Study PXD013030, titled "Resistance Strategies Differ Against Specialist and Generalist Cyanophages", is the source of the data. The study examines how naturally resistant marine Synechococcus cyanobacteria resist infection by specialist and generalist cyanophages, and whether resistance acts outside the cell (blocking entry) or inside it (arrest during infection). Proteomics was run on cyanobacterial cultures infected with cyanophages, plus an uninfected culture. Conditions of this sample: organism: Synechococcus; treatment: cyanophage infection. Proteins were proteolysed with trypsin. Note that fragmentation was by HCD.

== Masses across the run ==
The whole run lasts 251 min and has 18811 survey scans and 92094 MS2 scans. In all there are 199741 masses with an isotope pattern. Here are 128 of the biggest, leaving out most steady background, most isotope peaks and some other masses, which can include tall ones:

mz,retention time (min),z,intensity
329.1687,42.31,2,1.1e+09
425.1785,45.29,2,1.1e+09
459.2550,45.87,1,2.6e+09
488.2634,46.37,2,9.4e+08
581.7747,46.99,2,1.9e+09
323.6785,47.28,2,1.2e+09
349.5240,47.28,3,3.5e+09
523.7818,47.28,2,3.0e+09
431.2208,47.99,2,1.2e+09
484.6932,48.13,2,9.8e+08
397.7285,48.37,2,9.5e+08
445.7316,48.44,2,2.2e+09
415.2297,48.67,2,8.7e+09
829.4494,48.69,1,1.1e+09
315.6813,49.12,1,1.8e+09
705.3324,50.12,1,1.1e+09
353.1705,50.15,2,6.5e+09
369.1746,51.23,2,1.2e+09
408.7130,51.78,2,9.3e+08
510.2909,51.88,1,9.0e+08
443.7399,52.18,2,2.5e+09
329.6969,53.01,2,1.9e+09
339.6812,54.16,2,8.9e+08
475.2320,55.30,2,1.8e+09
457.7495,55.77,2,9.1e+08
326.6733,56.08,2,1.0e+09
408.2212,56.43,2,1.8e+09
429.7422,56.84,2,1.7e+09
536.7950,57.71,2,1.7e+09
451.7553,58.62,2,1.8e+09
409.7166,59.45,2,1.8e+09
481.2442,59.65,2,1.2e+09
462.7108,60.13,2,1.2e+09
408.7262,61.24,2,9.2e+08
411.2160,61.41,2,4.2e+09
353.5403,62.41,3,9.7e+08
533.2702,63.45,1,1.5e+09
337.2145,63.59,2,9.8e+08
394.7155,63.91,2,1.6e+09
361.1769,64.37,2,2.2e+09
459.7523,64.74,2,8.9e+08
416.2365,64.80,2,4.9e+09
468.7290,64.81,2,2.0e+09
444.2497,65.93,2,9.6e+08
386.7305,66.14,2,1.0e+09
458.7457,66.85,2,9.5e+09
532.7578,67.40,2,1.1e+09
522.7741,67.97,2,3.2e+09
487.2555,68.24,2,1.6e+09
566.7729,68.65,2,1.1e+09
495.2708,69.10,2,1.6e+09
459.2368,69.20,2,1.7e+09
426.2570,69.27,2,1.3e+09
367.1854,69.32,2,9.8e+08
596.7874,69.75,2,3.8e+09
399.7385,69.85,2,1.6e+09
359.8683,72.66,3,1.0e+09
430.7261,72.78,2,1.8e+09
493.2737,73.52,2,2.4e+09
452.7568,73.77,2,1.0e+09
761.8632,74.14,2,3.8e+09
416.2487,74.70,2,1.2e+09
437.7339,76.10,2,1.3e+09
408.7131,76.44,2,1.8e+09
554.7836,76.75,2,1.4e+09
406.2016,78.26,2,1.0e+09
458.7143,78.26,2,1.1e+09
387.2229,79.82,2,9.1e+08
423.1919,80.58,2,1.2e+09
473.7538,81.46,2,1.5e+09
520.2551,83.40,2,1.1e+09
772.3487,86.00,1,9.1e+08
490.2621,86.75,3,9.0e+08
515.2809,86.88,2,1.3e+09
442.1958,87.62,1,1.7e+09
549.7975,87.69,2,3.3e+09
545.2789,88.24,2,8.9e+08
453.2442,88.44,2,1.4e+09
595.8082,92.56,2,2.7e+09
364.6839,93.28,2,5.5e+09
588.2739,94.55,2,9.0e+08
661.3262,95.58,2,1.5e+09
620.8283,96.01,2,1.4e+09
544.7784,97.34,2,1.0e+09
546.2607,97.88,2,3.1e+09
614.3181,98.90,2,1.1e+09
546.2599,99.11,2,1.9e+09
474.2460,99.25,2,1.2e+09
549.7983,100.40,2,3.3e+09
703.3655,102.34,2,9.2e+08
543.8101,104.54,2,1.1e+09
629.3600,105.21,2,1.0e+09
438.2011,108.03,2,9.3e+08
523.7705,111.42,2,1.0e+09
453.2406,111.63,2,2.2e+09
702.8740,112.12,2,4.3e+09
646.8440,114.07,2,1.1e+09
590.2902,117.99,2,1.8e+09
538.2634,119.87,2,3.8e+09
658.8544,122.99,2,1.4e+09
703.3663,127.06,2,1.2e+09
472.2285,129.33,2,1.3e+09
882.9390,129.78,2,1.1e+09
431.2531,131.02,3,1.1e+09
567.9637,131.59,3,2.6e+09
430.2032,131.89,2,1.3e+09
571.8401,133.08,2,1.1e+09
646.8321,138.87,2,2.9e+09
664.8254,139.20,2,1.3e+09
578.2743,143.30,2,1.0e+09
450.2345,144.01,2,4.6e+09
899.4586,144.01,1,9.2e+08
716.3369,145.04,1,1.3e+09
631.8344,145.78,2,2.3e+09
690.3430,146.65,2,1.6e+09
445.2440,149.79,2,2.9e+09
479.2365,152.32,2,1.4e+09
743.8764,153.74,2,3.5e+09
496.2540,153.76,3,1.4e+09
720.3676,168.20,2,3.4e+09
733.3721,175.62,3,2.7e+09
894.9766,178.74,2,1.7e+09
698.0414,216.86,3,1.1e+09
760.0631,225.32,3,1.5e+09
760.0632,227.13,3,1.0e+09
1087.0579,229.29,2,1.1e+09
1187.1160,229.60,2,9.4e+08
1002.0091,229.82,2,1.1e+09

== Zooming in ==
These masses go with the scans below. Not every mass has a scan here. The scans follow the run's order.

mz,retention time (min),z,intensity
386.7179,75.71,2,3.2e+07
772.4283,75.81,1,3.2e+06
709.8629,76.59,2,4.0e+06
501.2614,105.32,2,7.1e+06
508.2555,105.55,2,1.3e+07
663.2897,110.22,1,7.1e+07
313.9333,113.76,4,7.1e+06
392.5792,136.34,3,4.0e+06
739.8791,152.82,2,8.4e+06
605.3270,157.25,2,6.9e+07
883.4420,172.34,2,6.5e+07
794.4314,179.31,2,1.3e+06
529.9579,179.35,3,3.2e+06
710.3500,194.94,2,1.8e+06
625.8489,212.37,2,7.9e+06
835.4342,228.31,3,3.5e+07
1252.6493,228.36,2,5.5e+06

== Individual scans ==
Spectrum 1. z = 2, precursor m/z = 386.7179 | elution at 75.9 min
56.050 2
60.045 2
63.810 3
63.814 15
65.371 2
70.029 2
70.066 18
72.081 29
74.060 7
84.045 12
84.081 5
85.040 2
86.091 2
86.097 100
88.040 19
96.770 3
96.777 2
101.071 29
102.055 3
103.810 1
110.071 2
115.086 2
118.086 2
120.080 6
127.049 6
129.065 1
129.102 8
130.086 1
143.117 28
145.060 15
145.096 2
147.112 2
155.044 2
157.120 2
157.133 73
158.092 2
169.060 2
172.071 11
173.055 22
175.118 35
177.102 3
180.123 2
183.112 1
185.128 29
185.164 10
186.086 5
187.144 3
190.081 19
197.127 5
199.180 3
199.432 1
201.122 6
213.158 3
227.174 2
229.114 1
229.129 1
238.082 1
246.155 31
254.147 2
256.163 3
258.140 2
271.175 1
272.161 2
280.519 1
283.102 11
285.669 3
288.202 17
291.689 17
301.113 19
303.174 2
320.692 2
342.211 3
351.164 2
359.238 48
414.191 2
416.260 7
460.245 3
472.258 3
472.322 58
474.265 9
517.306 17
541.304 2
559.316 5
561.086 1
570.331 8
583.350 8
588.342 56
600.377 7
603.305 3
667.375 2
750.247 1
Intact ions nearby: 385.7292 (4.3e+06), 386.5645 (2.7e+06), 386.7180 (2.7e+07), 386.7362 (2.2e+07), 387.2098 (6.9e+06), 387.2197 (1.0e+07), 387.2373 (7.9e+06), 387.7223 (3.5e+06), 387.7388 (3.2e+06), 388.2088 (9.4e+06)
Rank 1: DGQLLAR, probability 95%
Labelled peaks: Imm-Q-NH3 at 84.045 | Imm-L/I at 86.097 | a1 at 88.040 | Imm-Q at 101.071 | a2 at 145.060 | b2-H2O at 155.044 | int. LA-CO at 157.133 | y1-NH3 at 158.092 | b2 at 173.055 | y1 at 175.118 | int. LA at 185.128 | int. GQ at 186.086 | int. LL-CO at 199.180 | int. LL at 227.174 | y2-NH3 at 229.129 | y2 at 246.155 | b3-H2O at 283.102 | b3 at 301.113 | y6-NH3^2+ at 320.692 | y3-NH3 at 342.211 | y3 at 359.238 | y4 at 472.322 | y5-NH3 at 583.350 | y5 at 600.377

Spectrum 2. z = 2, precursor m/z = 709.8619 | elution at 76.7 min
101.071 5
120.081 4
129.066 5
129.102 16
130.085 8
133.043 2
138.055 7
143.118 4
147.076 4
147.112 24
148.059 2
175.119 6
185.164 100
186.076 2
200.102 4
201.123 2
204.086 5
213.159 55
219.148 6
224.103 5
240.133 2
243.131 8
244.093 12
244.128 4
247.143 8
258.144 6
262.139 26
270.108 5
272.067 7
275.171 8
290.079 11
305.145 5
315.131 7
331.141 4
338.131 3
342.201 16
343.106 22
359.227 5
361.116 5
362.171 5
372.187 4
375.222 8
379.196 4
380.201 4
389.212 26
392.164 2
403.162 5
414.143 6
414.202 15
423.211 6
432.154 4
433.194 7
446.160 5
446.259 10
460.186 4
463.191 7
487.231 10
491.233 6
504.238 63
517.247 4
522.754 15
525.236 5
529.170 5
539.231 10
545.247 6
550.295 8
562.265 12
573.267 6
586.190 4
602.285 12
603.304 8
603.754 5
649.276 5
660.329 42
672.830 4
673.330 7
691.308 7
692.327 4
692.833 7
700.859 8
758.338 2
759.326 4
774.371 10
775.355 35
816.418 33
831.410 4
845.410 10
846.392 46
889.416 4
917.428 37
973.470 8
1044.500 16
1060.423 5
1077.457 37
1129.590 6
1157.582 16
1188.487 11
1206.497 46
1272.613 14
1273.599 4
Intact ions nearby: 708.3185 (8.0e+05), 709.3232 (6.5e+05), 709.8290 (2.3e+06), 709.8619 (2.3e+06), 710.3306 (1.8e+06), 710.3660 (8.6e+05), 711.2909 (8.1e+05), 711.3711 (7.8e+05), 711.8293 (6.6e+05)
Rank 1: RSVSD[+57.0215]ATAQAIDK, probability 70% or other, probability 30%
Labelled peaks: Imm-Q at 101.071 | y1-H2O at 129.102 | y1-NH3 at 130.085 | y1 at 147.112 | y2-H2O at 244.128 | y2 at 262.139 | y3 at 375.222 | b8-H2O^2+ at 414.202 | b8^2+ at 423.211 | y4 at 446.259 | b9^2+ at 487.231 | b10^2+ at 522.754 | b5 at 602.285 | b6 at 673.330 | p-H2O^2+ at 700.859 | b7 at 774.371 | b8 at 845.410 | b9 at 973.470 | b10 at 1044.500 | a11 at 1129.590 | b11 at 1157.582 | b12 at 1272.613

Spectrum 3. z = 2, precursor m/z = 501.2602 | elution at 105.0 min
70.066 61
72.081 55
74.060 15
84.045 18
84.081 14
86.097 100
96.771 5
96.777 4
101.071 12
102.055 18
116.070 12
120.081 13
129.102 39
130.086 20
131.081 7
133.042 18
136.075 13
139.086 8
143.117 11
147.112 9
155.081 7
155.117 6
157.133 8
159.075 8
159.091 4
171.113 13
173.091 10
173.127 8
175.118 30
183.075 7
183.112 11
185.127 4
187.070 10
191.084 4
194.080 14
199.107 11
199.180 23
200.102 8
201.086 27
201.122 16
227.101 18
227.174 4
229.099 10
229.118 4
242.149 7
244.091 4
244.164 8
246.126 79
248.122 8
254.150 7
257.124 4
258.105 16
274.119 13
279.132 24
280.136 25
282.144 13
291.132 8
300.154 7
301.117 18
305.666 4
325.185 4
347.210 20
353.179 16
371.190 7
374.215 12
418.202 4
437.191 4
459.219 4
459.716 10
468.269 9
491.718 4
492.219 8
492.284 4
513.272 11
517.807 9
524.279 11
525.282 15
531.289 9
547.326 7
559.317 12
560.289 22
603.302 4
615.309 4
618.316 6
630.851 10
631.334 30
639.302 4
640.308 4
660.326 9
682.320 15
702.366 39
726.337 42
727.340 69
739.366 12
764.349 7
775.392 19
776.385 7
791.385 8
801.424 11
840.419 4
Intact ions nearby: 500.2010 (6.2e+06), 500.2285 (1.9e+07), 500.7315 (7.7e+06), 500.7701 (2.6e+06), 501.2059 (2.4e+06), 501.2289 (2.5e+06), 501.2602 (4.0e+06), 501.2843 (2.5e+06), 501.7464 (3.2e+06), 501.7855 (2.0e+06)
Rank 1: EAVAAWAQR, probability 98%
Labelled peaks: Imm-V at 72.081 | Imm-E-H2O at 84.045 | Imm-Q at 101.071 | a1 at 102.055 | Imm-W at 159.091 | a2 at 173.091 | y1 at 175.118 | b2-H2O at 183.075 | b2 at 201.086 | int. AVA at 242.149 | b3-H2O at 282.144 | b3 at 300.154 | b4-H2O at 353.179 | b4 at 371.190 | y3 at 374.215 | y4 at 560.289 | y5 at 631.334 | y6 at 702.366 | y7 at 801.424

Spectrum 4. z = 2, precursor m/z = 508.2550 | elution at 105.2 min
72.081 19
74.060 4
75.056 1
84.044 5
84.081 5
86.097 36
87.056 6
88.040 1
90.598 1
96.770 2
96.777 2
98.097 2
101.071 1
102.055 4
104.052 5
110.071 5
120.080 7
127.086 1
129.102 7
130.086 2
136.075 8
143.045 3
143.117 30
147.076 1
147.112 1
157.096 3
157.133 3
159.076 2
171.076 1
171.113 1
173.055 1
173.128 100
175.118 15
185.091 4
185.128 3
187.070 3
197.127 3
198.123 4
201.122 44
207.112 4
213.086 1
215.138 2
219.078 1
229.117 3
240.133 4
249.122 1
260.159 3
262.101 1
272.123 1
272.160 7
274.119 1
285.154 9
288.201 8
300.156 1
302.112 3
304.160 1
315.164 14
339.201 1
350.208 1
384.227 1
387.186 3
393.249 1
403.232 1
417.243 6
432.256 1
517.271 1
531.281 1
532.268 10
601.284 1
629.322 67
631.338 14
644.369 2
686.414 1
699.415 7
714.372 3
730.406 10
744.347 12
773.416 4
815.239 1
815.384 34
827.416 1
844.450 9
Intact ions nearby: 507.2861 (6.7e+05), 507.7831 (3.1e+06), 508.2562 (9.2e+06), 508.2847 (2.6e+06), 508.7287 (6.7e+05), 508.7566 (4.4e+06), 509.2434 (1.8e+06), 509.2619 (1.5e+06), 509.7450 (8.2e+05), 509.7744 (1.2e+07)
Rank 1: SLADPDELR, probability 99%
Labelled peaks: Imm-E-H2O at 84.044 | Imm-L/I at 86.097 | Imm-D at 88.040 | Imm-E at 102.055 | int. LA-CO at 157.133 | int. AD-CO at 159.076 | a2 at 173.128 | y1 at 175.118 | int. DP-CO at 185.091 | int. LA at 185.128 | int. AD at 187.070 | b2 at 201.122 | int. DP at 213.086 | b3 at 272.160 | y2 at 288.201 | int. LAD at 300.156 | y5^2+ at 315.164 | b4 at 387.186 | y3 at 417.243 | y4 at 532.268 | y5 at 629.322 | y6 at 744.347 | y7 at 815.384

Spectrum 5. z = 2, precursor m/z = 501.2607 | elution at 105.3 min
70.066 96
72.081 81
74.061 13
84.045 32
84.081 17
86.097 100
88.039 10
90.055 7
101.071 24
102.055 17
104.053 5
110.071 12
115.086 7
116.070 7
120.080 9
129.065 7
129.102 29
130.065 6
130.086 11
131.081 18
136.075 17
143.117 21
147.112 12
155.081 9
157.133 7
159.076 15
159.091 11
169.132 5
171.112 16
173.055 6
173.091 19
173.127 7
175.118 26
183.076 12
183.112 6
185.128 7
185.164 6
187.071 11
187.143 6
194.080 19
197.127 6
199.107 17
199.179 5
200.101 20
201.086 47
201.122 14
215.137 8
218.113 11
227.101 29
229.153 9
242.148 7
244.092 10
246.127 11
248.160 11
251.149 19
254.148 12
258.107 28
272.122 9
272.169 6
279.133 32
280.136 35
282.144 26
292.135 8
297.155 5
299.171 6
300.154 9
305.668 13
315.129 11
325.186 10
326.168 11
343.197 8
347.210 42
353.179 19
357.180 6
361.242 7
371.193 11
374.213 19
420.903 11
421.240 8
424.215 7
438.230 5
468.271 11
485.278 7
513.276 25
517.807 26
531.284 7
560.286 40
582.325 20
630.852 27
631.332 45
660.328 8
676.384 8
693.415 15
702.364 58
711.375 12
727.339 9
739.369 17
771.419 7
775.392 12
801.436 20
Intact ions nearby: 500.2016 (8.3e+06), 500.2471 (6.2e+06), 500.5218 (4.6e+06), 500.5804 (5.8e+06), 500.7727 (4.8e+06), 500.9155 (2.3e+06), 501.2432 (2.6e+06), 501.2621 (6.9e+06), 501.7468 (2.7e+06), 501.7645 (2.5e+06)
The same precursor as scan 3 and at about the same time. Recurring here: that scan's b3, b4, y1, y3, y4, y5, y6 and y7.
Rank 1: EAVAAWAQR, probability 99%
Labelled peaks: Imm-V at 72.081 | Imm-E-H2O at 84.045 | Imm-Q at 101.071 | a1 at 102.055 | Imm-W at 159.091 | a2 at 173.091 | y1 at 175.118 | b2-H2O at 183.076 | b2 at 201.086 | int. AVA at 242.148 | b3-H2O at 282.144 | b3 at 300.154 | a4 at 343.197 | b4-H2O at 353.179 | b4 at 371.193 | y3 at 374.213 | b5-H2O at 424.215 | y4 at 560.286 | y5 at 631.332 | y6 at 702.364 | y7 at 801.436

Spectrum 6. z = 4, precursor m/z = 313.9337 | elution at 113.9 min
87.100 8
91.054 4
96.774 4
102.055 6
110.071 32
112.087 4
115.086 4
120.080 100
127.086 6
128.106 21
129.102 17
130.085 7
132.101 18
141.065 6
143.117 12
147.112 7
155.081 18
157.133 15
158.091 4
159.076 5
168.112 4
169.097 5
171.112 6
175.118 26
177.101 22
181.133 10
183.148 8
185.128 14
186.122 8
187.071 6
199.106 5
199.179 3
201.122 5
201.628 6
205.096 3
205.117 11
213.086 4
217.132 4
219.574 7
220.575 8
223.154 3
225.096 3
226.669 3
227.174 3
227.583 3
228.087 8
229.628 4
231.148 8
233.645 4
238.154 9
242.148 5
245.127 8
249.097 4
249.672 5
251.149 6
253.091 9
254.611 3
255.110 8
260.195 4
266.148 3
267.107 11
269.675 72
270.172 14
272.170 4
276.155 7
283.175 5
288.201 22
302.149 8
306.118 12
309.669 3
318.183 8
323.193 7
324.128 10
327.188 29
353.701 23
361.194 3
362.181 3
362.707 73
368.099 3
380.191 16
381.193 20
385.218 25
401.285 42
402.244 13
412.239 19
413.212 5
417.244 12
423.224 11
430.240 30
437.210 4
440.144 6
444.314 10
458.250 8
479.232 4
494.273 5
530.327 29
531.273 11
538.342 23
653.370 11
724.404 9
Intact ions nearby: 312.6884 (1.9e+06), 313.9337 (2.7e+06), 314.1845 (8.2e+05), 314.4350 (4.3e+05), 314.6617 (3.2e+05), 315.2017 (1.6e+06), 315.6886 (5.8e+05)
Rank 1: KGPFVADHLLR, probability 99%
Labelled peaks: Imm-H at 110.071 | Imm-R-NH3 at 112.087 | Imm-F at 120.080 | int. GP-CO at 127.086 | int. VA-CO at 143.117 | int. GP at 155.081 | y1-NH3 at 158.091 | int. AD-CO at 159.076 | b2-H2O at 168.112 | b2-NH3 at 169.097 | int. VA at 171.112 | y1 at 175.118 | b2 at 186.122 | int. AD at 187.071 | int. LL-CO at 199.179 | int. PF-CO at 217.132 | int. HL-CO at 223.154 | int. DH-CO at 225.096 | int. LL at 227.174 | int. PF at 245.127 | int. HL at 251.149 | int. DH at 253.091 | b3-NH3 at 266.148 | y4^2+ at 269.675 | b3 at 283.175 | y2 at 288.201 | int. GPF at 302.149 | y5-H2O^2+ at 318.183 | int. ADH at 324.128 | y5^2+ at 327.188 | y6-H2O^2+ at 353.701 | y6^2+ at 362.707 | y3 at 401.285 | a4 at 402.244 | y7^2+ at 412.239 | b4-NH3 at 413.212 | b4 at 430.240 | int. ADHL at 437.210 | y4 at 538.342 | y5 at 653.370 | y6 at 724.404

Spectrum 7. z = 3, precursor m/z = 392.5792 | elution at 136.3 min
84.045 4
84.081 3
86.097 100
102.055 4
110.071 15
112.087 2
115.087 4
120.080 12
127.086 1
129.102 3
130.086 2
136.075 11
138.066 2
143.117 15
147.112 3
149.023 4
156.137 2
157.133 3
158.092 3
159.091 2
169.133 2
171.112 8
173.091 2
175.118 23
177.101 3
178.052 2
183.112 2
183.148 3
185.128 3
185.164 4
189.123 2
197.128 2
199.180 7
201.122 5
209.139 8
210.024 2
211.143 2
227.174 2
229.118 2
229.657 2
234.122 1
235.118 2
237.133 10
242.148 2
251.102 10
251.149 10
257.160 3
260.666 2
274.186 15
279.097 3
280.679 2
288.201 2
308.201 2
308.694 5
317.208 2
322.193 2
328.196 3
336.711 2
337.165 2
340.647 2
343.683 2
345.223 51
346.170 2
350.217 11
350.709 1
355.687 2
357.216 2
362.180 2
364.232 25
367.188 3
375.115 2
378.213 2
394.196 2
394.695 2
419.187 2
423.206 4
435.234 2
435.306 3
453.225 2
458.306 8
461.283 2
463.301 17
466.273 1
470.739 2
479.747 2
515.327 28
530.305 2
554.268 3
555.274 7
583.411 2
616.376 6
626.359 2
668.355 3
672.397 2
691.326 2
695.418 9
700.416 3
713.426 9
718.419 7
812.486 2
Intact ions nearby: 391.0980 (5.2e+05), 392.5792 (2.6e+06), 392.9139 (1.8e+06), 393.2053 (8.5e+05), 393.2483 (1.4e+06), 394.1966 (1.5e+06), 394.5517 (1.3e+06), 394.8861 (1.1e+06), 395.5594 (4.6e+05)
Rank 1: ILHVPTGLAVR, probability 99%
Labelled peaks: Imm-L/I at 86.097 | Imm-H at 110.071 | Imm-R-NH3 at 112.087 | int. GL-CO at 143.117 | int. LA-CO at 157.133 | y1-NH3 at 158.092 | int. VP-CO at 169.133 | int. GL at 171.112 | y1 at 175.118 | int. LA at 185.128 | int. VP at 197.128 | a2 at 199.180 | int. HV-CO at 209.139 | b2 at 227.174 | y4^2+ at 229.657 | int. HV at 237.133 | int. GLA at 242.148 | int. LH at 251.149 | y2-NH3 at 257.160 | y2 at 274.186 | b5^2+ at 280.679 | y6^2+ at 308.694 | y3-NH3 at 328.196 | y3 at 345.223 | int. LHV at 350.217 | b7-H2O^2+ at 350.709 | y7^2+ at 357.216 | b3 at 364.232 | int. HVPT at 435.234 | a4 at 435.306 | y4 at 458.306 | b4 at 463.301 | y9-H2O^2+ at 466.273 | y5 at 515.327 | y6 at 616.376 | y7-H2O at 695.418 | b7-H2O at 700.416 | y7 at 713.426 | b7 at 718.419

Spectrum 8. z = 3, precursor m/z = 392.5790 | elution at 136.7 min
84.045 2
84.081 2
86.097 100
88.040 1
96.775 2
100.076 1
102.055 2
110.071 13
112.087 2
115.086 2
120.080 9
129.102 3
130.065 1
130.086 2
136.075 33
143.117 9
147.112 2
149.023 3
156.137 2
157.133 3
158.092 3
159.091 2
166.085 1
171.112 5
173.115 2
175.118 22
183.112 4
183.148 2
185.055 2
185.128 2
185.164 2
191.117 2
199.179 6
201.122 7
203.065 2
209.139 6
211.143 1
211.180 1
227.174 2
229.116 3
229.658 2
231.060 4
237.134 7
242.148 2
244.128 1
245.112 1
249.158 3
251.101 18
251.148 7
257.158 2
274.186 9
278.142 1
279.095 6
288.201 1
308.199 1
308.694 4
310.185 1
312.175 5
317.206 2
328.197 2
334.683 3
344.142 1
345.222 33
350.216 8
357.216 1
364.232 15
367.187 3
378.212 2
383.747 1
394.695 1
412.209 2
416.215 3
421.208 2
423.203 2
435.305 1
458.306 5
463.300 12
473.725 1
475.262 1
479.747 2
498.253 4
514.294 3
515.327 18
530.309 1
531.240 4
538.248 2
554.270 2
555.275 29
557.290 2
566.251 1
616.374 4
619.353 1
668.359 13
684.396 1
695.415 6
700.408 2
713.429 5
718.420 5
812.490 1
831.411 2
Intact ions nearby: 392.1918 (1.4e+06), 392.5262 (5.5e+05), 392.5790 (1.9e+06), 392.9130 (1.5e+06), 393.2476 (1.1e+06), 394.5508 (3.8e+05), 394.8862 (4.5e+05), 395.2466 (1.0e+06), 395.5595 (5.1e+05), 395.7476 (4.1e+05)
Same precursor as scan 7 and at about the same time. The peaks in common include scan 7's y3, y4, y4^2+, y5, y6, y6^2+, y7 and y7^2+.
Rank 1: ILHVPTGLAVR, probability 99%
Labelled peaks: Imm-L/I at 86.097 | Imm-H at 110.071 | Imm-R-NH3 at 112.087 | int. GL-CO at 143.117 | int. LA-CO at 157.133 | y1-NH3 at 158.092 | int. GL at 171.112 | y3^2+ at 173.115 | y1 at 175.118 | int. LA at 185.128 | a2 at 199.179 | int. HV-CO at 209.139 | b2 at 227.174 | y4^2+ at 229.658 | int. HV at 237.134 | int. GLA at 242.148 | int. LH at 251.148 | y2-NH3 at 257.158 | y2 at 274.186 | y6^2+ at 308.694 | y3-NH3 at 328.197 | y3 at 345.222 | int. LHV at 350.216 | y7^2+ at 357.216 | b3 at 364.232 | a4 at 435.305 | y4 at 458.306 | b4 at 463.300 | y5 at 515.327 | y6 at 616.374 | y7-H2O at 695.415 | b7-H2O at 700.408 | y7 at 713.429 | b7 at 718.420 | y8 at 812.490

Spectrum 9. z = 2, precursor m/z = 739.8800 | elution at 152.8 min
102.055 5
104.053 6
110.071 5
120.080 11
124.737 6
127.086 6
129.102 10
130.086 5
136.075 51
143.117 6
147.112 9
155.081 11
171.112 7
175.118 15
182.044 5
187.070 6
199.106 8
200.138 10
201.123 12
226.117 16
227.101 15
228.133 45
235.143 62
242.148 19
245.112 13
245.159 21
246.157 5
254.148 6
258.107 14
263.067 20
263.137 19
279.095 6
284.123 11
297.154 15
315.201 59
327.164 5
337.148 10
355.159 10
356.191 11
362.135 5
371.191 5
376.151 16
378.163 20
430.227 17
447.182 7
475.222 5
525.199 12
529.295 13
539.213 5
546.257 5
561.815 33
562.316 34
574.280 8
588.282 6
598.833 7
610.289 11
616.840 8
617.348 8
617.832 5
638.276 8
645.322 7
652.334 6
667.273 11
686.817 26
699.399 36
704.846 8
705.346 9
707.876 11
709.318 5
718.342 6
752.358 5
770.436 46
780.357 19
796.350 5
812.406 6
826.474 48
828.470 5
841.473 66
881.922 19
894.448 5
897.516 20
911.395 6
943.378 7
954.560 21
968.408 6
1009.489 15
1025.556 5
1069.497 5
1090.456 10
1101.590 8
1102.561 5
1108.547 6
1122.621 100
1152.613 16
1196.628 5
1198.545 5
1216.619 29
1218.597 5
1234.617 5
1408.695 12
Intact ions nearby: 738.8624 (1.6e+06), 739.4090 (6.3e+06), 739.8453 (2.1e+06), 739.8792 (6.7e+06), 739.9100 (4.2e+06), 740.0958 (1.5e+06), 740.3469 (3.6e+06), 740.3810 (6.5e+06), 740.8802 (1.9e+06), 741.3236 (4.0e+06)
Rank 1: YVDM[+15.9949]LAAGIVDPAK, probability 99%
Labelled peaks: Imm-M at 104.053 | y1-H2O at 129.102 | y1-NH3 at 130.086 | Imm-Y at 136.075 | y1 at 147.112 | y2-H2O at 200.138 | y2-NH3 at 201.123 | a2 at 235.143 | int. AGI at 242.148 | b2 at 263.137 | int. DPA at 284.123 | y3 at 315.201 | int. VDM[+15.9949] at 362.135 | int. DM[+15.9949]L at 376.151 | b3 at 378.163 | y4 at 430.227 | int. VDM[+15.9949]L at 475.222 | b4 at 525.199 | y5 at 529.295 | b5-CH4SO at 574.280 | a5 at 610.289 | b5 at 638.276 | b6-CH4SO at 645.322 | y7 at 699.399 | p-CH4SO^2+ at 707.876 | b6 at 709.318 | a7 at 752.358 | y8 at 770.436 | b7 at 780.357 | y9 at 841.473 | y10 at 954.560 | y11 at 1101.590 | y12-CH4SO at 1152.613 | y12 at 1216.619

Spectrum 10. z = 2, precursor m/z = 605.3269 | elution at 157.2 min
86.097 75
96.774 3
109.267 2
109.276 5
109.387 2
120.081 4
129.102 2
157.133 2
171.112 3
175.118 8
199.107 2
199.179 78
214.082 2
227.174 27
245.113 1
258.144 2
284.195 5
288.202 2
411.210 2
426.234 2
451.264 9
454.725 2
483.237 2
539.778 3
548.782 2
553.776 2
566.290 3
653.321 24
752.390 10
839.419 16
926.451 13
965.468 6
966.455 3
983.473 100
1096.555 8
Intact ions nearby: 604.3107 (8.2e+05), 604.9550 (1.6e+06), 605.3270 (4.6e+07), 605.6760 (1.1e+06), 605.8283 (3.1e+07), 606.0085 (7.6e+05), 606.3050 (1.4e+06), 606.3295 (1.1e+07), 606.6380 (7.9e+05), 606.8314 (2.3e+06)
Rank 1: LLGSSVSDYIR, probability 99%
Labelled peaks: Imm-L/I at 86.097 | int. LG at 171.112 | y1 at 175.118 | a2 at 199.179 | b2 at 227.174 | int. LGS at 258.144 | b3 at 284.195 | y2 at 288.202 | y7-H2O^2+ at 411.210 | y3 at 451.264 | y8-H2O^2+ at 454.725 | y9-H2O^2+ at 483.237 | y10-H2O^2+ at 539.778 | y10^2+ at 548.782 | y4 at 566.290 | y5 at 653.321 | y6 at 752.390 | y7 at 839.419 | y8 at 926.451 | y9-H2O at 965.468 | y9-NH3 at 966.455 | y9 at 983.473 | y10 at 1096.555

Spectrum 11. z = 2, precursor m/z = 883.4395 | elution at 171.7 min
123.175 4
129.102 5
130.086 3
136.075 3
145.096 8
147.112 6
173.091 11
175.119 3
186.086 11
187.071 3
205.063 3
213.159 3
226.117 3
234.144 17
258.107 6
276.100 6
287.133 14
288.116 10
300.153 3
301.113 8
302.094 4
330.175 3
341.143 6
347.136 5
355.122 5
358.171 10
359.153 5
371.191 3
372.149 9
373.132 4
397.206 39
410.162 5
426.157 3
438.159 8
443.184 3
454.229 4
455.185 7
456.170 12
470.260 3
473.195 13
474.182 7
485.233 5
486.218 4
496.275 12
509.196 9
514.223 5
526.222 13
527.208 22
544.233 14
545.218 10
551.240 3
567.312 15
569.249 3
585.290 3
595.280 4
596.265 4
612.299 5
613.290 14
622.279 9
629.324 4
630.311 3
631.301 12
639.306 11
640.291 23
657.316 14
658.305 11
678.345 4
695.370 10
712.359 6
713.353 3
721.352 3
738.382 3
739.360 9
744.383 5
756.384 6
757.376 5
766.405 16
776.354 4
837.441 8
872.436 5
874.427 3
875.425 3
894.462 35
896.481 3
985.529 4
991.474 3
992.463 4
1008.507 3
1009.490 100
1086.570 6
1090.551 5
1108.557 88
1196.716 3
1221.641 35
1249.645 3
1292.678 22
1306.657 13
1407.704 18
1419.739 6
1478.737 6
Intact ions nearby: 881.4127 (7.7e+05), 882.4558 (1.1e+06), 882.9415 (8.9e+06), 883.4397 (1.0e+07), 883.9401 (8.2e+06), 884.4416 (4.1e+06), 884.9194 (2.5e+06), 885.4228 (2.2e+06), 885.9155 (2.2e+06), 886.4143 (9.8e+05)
Rank 1: unidentified

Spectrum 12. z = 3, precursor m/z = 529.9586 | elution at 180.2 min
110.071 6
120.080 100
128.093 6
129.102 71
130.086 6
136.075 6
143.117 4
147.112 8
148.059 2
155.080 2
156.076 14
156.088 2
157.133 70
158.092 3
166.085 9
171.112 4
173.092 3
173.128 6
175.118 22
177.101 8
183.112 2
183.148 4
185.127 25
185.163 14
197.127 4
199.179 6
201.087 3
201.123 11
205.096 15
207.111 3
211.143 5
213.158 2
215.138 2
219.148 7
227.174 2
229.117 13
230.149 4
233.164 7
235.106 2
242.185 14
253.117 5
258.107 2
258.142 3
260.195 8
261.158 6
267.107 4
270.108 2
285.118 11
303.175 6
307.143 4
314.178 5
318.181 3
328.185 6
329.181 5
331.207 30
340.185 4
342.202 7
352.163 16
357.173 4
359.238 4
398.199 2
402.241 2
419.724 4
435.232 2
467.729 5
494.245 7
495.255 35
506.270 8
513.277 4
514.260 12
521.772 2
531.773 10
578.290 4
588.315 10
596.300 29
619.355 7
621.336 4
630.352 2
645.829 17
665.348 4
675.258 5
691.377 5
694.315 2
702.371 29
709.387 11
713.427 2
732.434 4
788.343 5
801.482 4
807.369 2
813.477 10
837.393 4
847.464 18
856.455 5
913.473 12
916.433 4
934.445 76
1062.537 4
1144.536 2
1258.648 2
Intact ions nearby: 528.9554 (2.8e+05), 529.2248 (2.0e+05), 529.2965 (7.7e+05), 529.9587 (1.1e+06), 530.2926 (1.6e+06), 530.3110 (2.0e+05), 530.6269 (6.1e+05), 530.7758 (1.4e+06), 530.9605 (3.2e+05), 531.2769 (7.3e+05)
Rank 1: ALLDLKPGDEFEIK, probability 99%
Labelled peaks: Imm-F at 120.080 | y1-H2O at 129.102 | y1-NH3 at 130.086 | y1 at 147.112 | a2 at 157.133 | b2 at 185.127 | y2-H2O at 242.185 | y2 at 260.195 | int. PGD at 270.108 | int. LLD at 342.202 | int. KPGD at 398.199 | y8^2+ at 467.729 | y9^2+ at 531.773 | y10^2+ at 588.315 | y11^2+ at 645.829 | y5 at 665.348 | int. PGDEFE at 675.258 | y12^2+ at 702.371 | y7 at 837.393 | y8-H2O at 916.433 | y8 at 934.445 | y9 at 1062.537

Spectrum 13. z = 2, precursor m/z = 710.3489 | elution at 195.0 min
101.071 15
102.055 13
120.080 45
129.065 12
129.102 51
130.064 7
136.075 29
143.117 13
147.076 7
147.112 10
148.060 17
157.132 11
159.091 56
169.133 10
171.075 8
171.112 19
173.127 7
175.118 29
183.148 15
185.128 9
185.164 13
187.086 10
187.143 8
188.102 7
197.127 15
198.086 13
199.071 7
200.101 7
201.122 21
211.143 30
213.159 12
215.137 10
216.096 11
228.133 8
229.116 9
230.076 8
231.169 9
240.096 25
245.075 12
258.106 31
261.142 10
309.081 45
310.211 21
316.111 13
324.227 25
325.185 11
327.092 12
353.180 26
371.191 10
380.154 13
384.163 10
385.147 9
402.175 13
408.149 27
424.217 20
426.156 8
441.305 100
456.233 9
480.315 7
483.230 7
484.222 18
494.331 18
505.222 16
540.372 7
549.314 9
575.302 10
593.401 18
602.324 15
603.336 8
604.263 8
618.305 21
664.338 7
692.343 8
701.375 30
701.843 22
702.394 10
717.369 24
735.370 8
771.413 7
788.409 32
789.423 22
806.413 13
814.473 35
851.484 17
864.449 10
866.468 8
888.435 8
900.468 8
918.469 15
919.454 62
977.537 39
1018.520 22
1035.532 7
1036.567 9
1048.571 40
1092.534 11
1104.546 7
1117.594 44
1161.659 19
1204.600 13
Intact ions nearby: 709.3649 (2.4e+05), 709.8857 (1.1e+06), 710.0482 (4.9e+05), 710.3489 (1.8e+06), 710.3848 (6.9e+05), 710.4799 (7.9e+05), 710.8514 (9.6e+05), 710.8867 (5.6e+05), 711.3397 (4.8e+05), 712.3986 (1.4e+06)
Rank 1: QSWVMAVINDEK, probability 99%
Labelled peaks: a1 at 101.071 | Imm-E at 102.055 | y1-H2O at 129.102 | y1 at 147.112 | Imm-W at 159.091 | a2 at 188.102 | b2-H2O at 198.086 | b2-NH3 at 199.071 | b2 at 216.096 | b3-H2O at 384.163 | b3-NH3 at 385.147 | b3 at 402.175 | b4-H2O at 483.230 | b4-NH3 at 484.222 | y4 at 505.222 | y5 at 618.305 | p-NH3^2+ at 701.843 | y6 at 717.369 | y7 at 788.409 | y8 at 919.454 | y9 at 1018.520 | y10 at 1204.600

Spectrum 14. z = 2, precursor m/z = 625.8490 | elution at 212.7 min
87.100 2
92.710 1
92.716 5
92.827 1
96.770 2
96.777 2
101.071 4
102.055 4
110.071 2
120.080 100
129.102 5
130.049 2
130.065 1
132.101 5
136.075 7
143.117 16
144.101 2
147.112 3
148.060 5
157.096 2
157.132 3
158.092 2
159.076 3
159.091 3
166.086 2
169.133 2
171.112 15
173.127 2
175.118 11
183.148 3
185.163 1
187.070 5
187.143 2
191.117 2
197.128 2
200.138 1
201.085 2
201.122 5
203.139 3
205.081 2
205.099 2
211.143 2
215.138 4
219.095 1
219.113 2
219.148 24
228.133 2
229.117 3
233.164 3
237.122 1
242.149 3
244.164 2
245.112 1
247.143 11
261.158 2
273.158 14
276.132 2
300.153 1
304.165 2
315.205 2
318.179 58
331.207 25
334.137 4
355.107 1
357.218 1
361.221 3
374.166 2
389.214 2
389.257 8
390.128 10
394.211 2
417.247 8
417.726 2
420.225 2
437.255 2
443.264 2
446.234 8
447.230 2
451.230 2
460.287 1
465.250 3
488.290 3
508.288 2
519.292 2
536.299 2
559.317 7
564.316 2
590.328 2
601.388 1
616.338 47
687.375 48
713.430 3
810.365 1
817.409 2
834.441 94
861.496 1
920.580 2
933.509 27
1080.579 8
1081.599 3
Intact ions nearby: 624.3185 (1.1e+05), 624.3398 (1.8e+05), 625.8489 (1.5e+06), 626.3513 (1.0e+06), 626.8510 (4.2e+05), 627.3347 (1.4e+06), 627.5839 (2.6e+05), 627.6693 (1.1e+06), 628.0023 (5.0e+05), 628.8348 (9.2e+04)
Rank 1: GLFVFAGIDGVR, probability 99%
Labelled peaks: Imm-F at 120.080 | int. GV-CO at 129.102 | a2 at 143.117 | int. GV at 157.096 | y1-NH3 at 158.092 | b2 at 171.112 | y1 at 175.118 | int. FA-CO at 191.117 | int. ID-CO at 201.122 | int. FA at 219.113 | int. FV-CO at 219.148 | int. ID at 229.117 | int. LF-CO at 233.164 | int. AGI at 242.149 | int. FV at 247.143 | int. LF at 261.158 | int. FAG at 276.132 | b3 at 318.179 | y3 at 331.207 | int. FAGI at 389.214 | int. FVF at 394.211 | b4 at 417.247 | y8^2+ at 417.726 | y4 at 446.234 | int. FVFA at 465.250 | y5 at 559.317 | b5 at 564.316 | y6 at 616.338 | y7 at 687.375 | y8-NH3 at 817.409 | y8 at 834.441 | y9 at 933.509 | y10 at 1080.579

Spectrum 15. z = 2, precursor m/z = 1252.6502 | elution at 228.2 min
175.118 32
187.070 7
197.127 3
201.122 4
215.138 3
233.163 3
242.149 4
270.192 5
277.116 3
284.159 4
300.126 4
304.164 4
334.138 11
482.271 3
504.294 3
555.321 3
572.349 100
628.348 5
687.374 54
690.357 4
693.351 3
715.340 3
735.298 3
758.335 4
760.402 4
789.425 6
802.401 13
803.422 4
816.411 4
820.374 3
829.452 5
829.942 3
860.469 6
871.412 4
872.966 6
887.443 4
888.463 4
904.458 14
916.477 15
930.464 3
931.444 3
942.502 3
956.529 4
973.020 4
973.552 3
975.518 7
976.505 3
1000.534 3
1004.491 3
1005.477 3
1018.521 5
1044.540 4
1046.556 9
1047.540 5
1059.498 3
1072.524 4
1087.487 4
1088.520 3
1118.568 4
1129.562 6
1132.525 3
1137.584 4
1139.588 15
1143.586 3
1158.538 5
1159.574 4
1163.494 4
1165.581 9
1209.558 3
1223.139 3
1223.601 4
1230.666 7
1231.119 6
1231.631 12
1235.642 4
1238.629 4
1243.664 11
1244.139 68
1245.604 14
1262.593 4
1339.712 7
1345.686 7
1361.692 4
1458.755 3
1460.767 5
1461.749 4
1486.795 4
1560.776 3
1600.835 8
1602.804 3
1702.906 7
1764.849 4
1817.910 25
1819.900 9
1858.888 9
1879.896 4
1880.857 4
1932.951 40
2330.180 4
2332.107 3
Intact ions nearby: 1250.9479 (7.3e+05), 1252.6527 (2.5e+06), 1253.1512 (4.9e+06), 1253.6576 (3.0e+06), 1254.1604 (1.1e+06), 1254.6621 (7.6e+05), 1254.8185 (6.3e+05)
Rank 1: RLPNFFENFPVVLQ[+0.9840]DDQGIVR, probability 98%
Labelled peaks: y1 at 175.118 | int. PV at 197.127 | b2 at 270.192 | int. FE at 277.116 | y5-NH3 at 555.321 | y5 at 572.349 | b5 at 628.348 | y6 at 687.374 | y7 at 802.401 | b7-NH3 at 887.443 | b7 at 904.458 | y16-NH3^2+ at 930.464 | y8 at 931.444 | b8 at 1018.521 | y9 at 1044.540 | b18^2+ at 1059.498 | a9 at 1137.584 | y10 at 1143.586 | b9 at 1165.581 | p-H2O^2+ at 1243.664 | p-NH3^2+ at 1244.139 | b10-NH3 at 1245.604 | y12 at 1339.712 | b11 at 1361.692 | b12 at 1460.767 | y13 at 1486.795 | y14 at 1600.835 | b14 at 1702.906 | b15 at 1817.910 | b16 at 1932.951 | b20 at 2330.180

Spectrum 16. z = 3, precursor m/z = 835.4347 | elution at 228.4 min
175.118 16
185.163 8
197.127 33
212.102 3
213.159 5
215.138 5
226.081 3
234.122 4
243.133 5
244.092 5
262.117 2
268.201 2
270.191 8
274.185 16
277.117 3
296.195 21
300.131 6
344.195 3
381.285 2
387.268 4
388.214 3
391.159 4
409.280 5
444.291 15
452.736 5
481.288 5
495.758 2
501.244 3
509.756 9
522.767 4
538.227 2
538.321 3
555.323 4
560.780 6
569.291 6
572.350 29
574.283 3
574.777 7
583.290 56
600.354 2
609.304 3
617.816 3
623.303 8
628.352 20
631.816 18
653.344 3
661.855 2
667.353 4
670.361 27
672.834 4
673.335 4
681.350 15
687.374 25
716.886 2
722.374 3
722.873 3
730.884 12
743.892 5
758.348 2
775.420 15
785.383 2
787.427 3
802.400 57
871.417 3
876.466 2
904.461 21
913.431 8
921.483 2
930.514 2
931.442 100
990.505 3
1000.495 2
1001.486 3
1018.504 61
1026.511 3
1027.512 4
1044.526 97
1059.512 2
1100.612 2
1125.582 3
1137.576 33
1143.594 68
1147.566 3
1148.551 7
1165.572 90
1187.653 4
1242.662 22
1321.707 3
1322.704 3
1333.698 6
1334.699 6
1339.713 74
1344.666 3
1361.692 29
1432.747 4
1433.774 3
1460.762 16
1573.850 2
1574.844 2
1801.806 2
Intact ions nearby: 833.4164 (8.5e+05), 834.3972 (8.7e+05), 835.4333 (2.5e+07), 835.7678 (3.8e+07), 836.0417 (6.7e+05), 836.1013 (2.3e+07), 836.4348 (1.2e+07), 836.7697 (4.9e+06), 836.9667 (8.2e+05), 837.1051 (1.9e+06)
Same neutral mass as scan 15, in a different charge state and at about the same time. Shared peaks include that scan's y1, y5, y6, y7, y8, y9, y10 and y12.
Rank 1: RLPNFFENFPVVLQ[+0.9840]DDQGIVR, probability 99%
Labelled peaks: y1 at 175.118 | int. VL-CO at 185.163 | int. PV at 197.127 | int. PN at 212.102 | int. VL at 213.159 | int. LQ[+0.9840]-CO at 215.138 | int. EN-H2O at 226.081 | int. NF-CO at 234.122 | int. LQ[+0.9840] at 243.133 | int. EN at 244.092 | int. NF at 262.117 | b2 at 270.191 | y2 at 274.185 | int. FE at 277.117 | int. PVV at 296.195 | y6^2+ at 344.195 | y3 at 387.268 | b6^2+ at 388.214 | int. FEN at 391.159 | int. PVVL at 409.280 | y4 at 444.291 | b7^2+ at 452.736 | b4 at 481.288 | b8-NH3^2+ at 501.244 | b8^2+ at 509.756 | y9^2+ at 522.767 | int. NFFE at 538.227 | int. PVVLQ[+0.9840] at 538.321 | y5-NH3 at 555.323 | y5 at 572.350 | b9-H2O^2+ at 574.283 | b9-NH3^2+ at 574.777 | b9^2+ at 583.290 | a5 at 600.354 | b10-NH3^2+ at 623.303 | b5 at 628.352 | b10^2+ at 631.816 | int. PVVLQ[+0.9840]D at 653.344 | y12^2+ at 670.361 | b11-NH3^2+ at 672.834 | b11-NH3^2+ M+1 at 673.335 | b11^2+ at 681.350 | y6 at 687.374 | b12-NH3^2+ at 722.374 | b12-NH3^2+ M+1 at 722.873 | b12^2+ at 730.884 | y13^2+ at 743.892 | b6 at 775.420 | b13^2+ at 787.427 | y7 at 802.400 | a7 at 876.466 | b7 at 904.461 | y8-H2O at 913.431 | y8 at 931.442 | a8 at 990.505 | b8-H2O at 1000.495 | b8-NH3 at 1001.486 | b8 at 1018.504 | y9-H2O at 1026.511 | y9 at 1044.526 | b18^2+ at 1059.512 | y10-H2O at 1125.582 | a9 at 1137.576 | y10 at 1143.594 | b9-H2O at 1147.566 | b9-NH3 at 1148.551 | b9 at 1165.572 | y11 at 1242.662 | y12-H2O at 1321.707 | y12-H2O M+1 at 1322.704 | a11 at 1333.698 | a11 M+1 at 1334.699 | y12 at 1339.713 | b11-NH3 at 1344.666 | b11 at 1361.692 | b12 at 1460.762 | b13 at 1573.850 | b13 M+1 at 1574.844

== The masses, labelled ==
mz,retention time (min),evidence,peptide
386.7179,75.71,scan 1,DGQLLAR
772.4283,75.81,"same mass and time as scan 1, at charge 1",DGQLLAR
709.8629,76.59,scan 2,RSVSD[+57.0215]ATAQAIDK (uncertain)
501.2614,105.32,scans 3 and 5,EAVAAWAQR
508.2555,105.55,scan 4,SLADPDELR
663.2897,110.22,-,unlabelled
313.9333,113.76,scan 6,KGPFVADHLLR
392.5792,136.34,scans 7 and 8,ILHVPTGLAVR
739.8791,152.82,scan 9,YVDM[+15.9949]LAAGIVDPAK
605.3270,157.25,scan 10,LLGSSVSDYIR
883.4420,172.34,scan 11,unlabelled
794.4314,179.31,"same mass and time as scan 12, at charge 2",ALLDLKPGDEFEIK
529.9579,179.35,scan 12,ALLDLKPGDEFEIK
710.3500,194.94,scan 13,QSWVMAVINDEK
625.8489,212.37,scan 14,GLFVFAGIDGVR
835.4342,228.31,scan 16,RLPNFFENFPVVLQ[+0.9840]DDQGIVR
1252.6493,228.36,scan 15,RLPNFFENFPVVLQ[+0.9840]DDQGIVR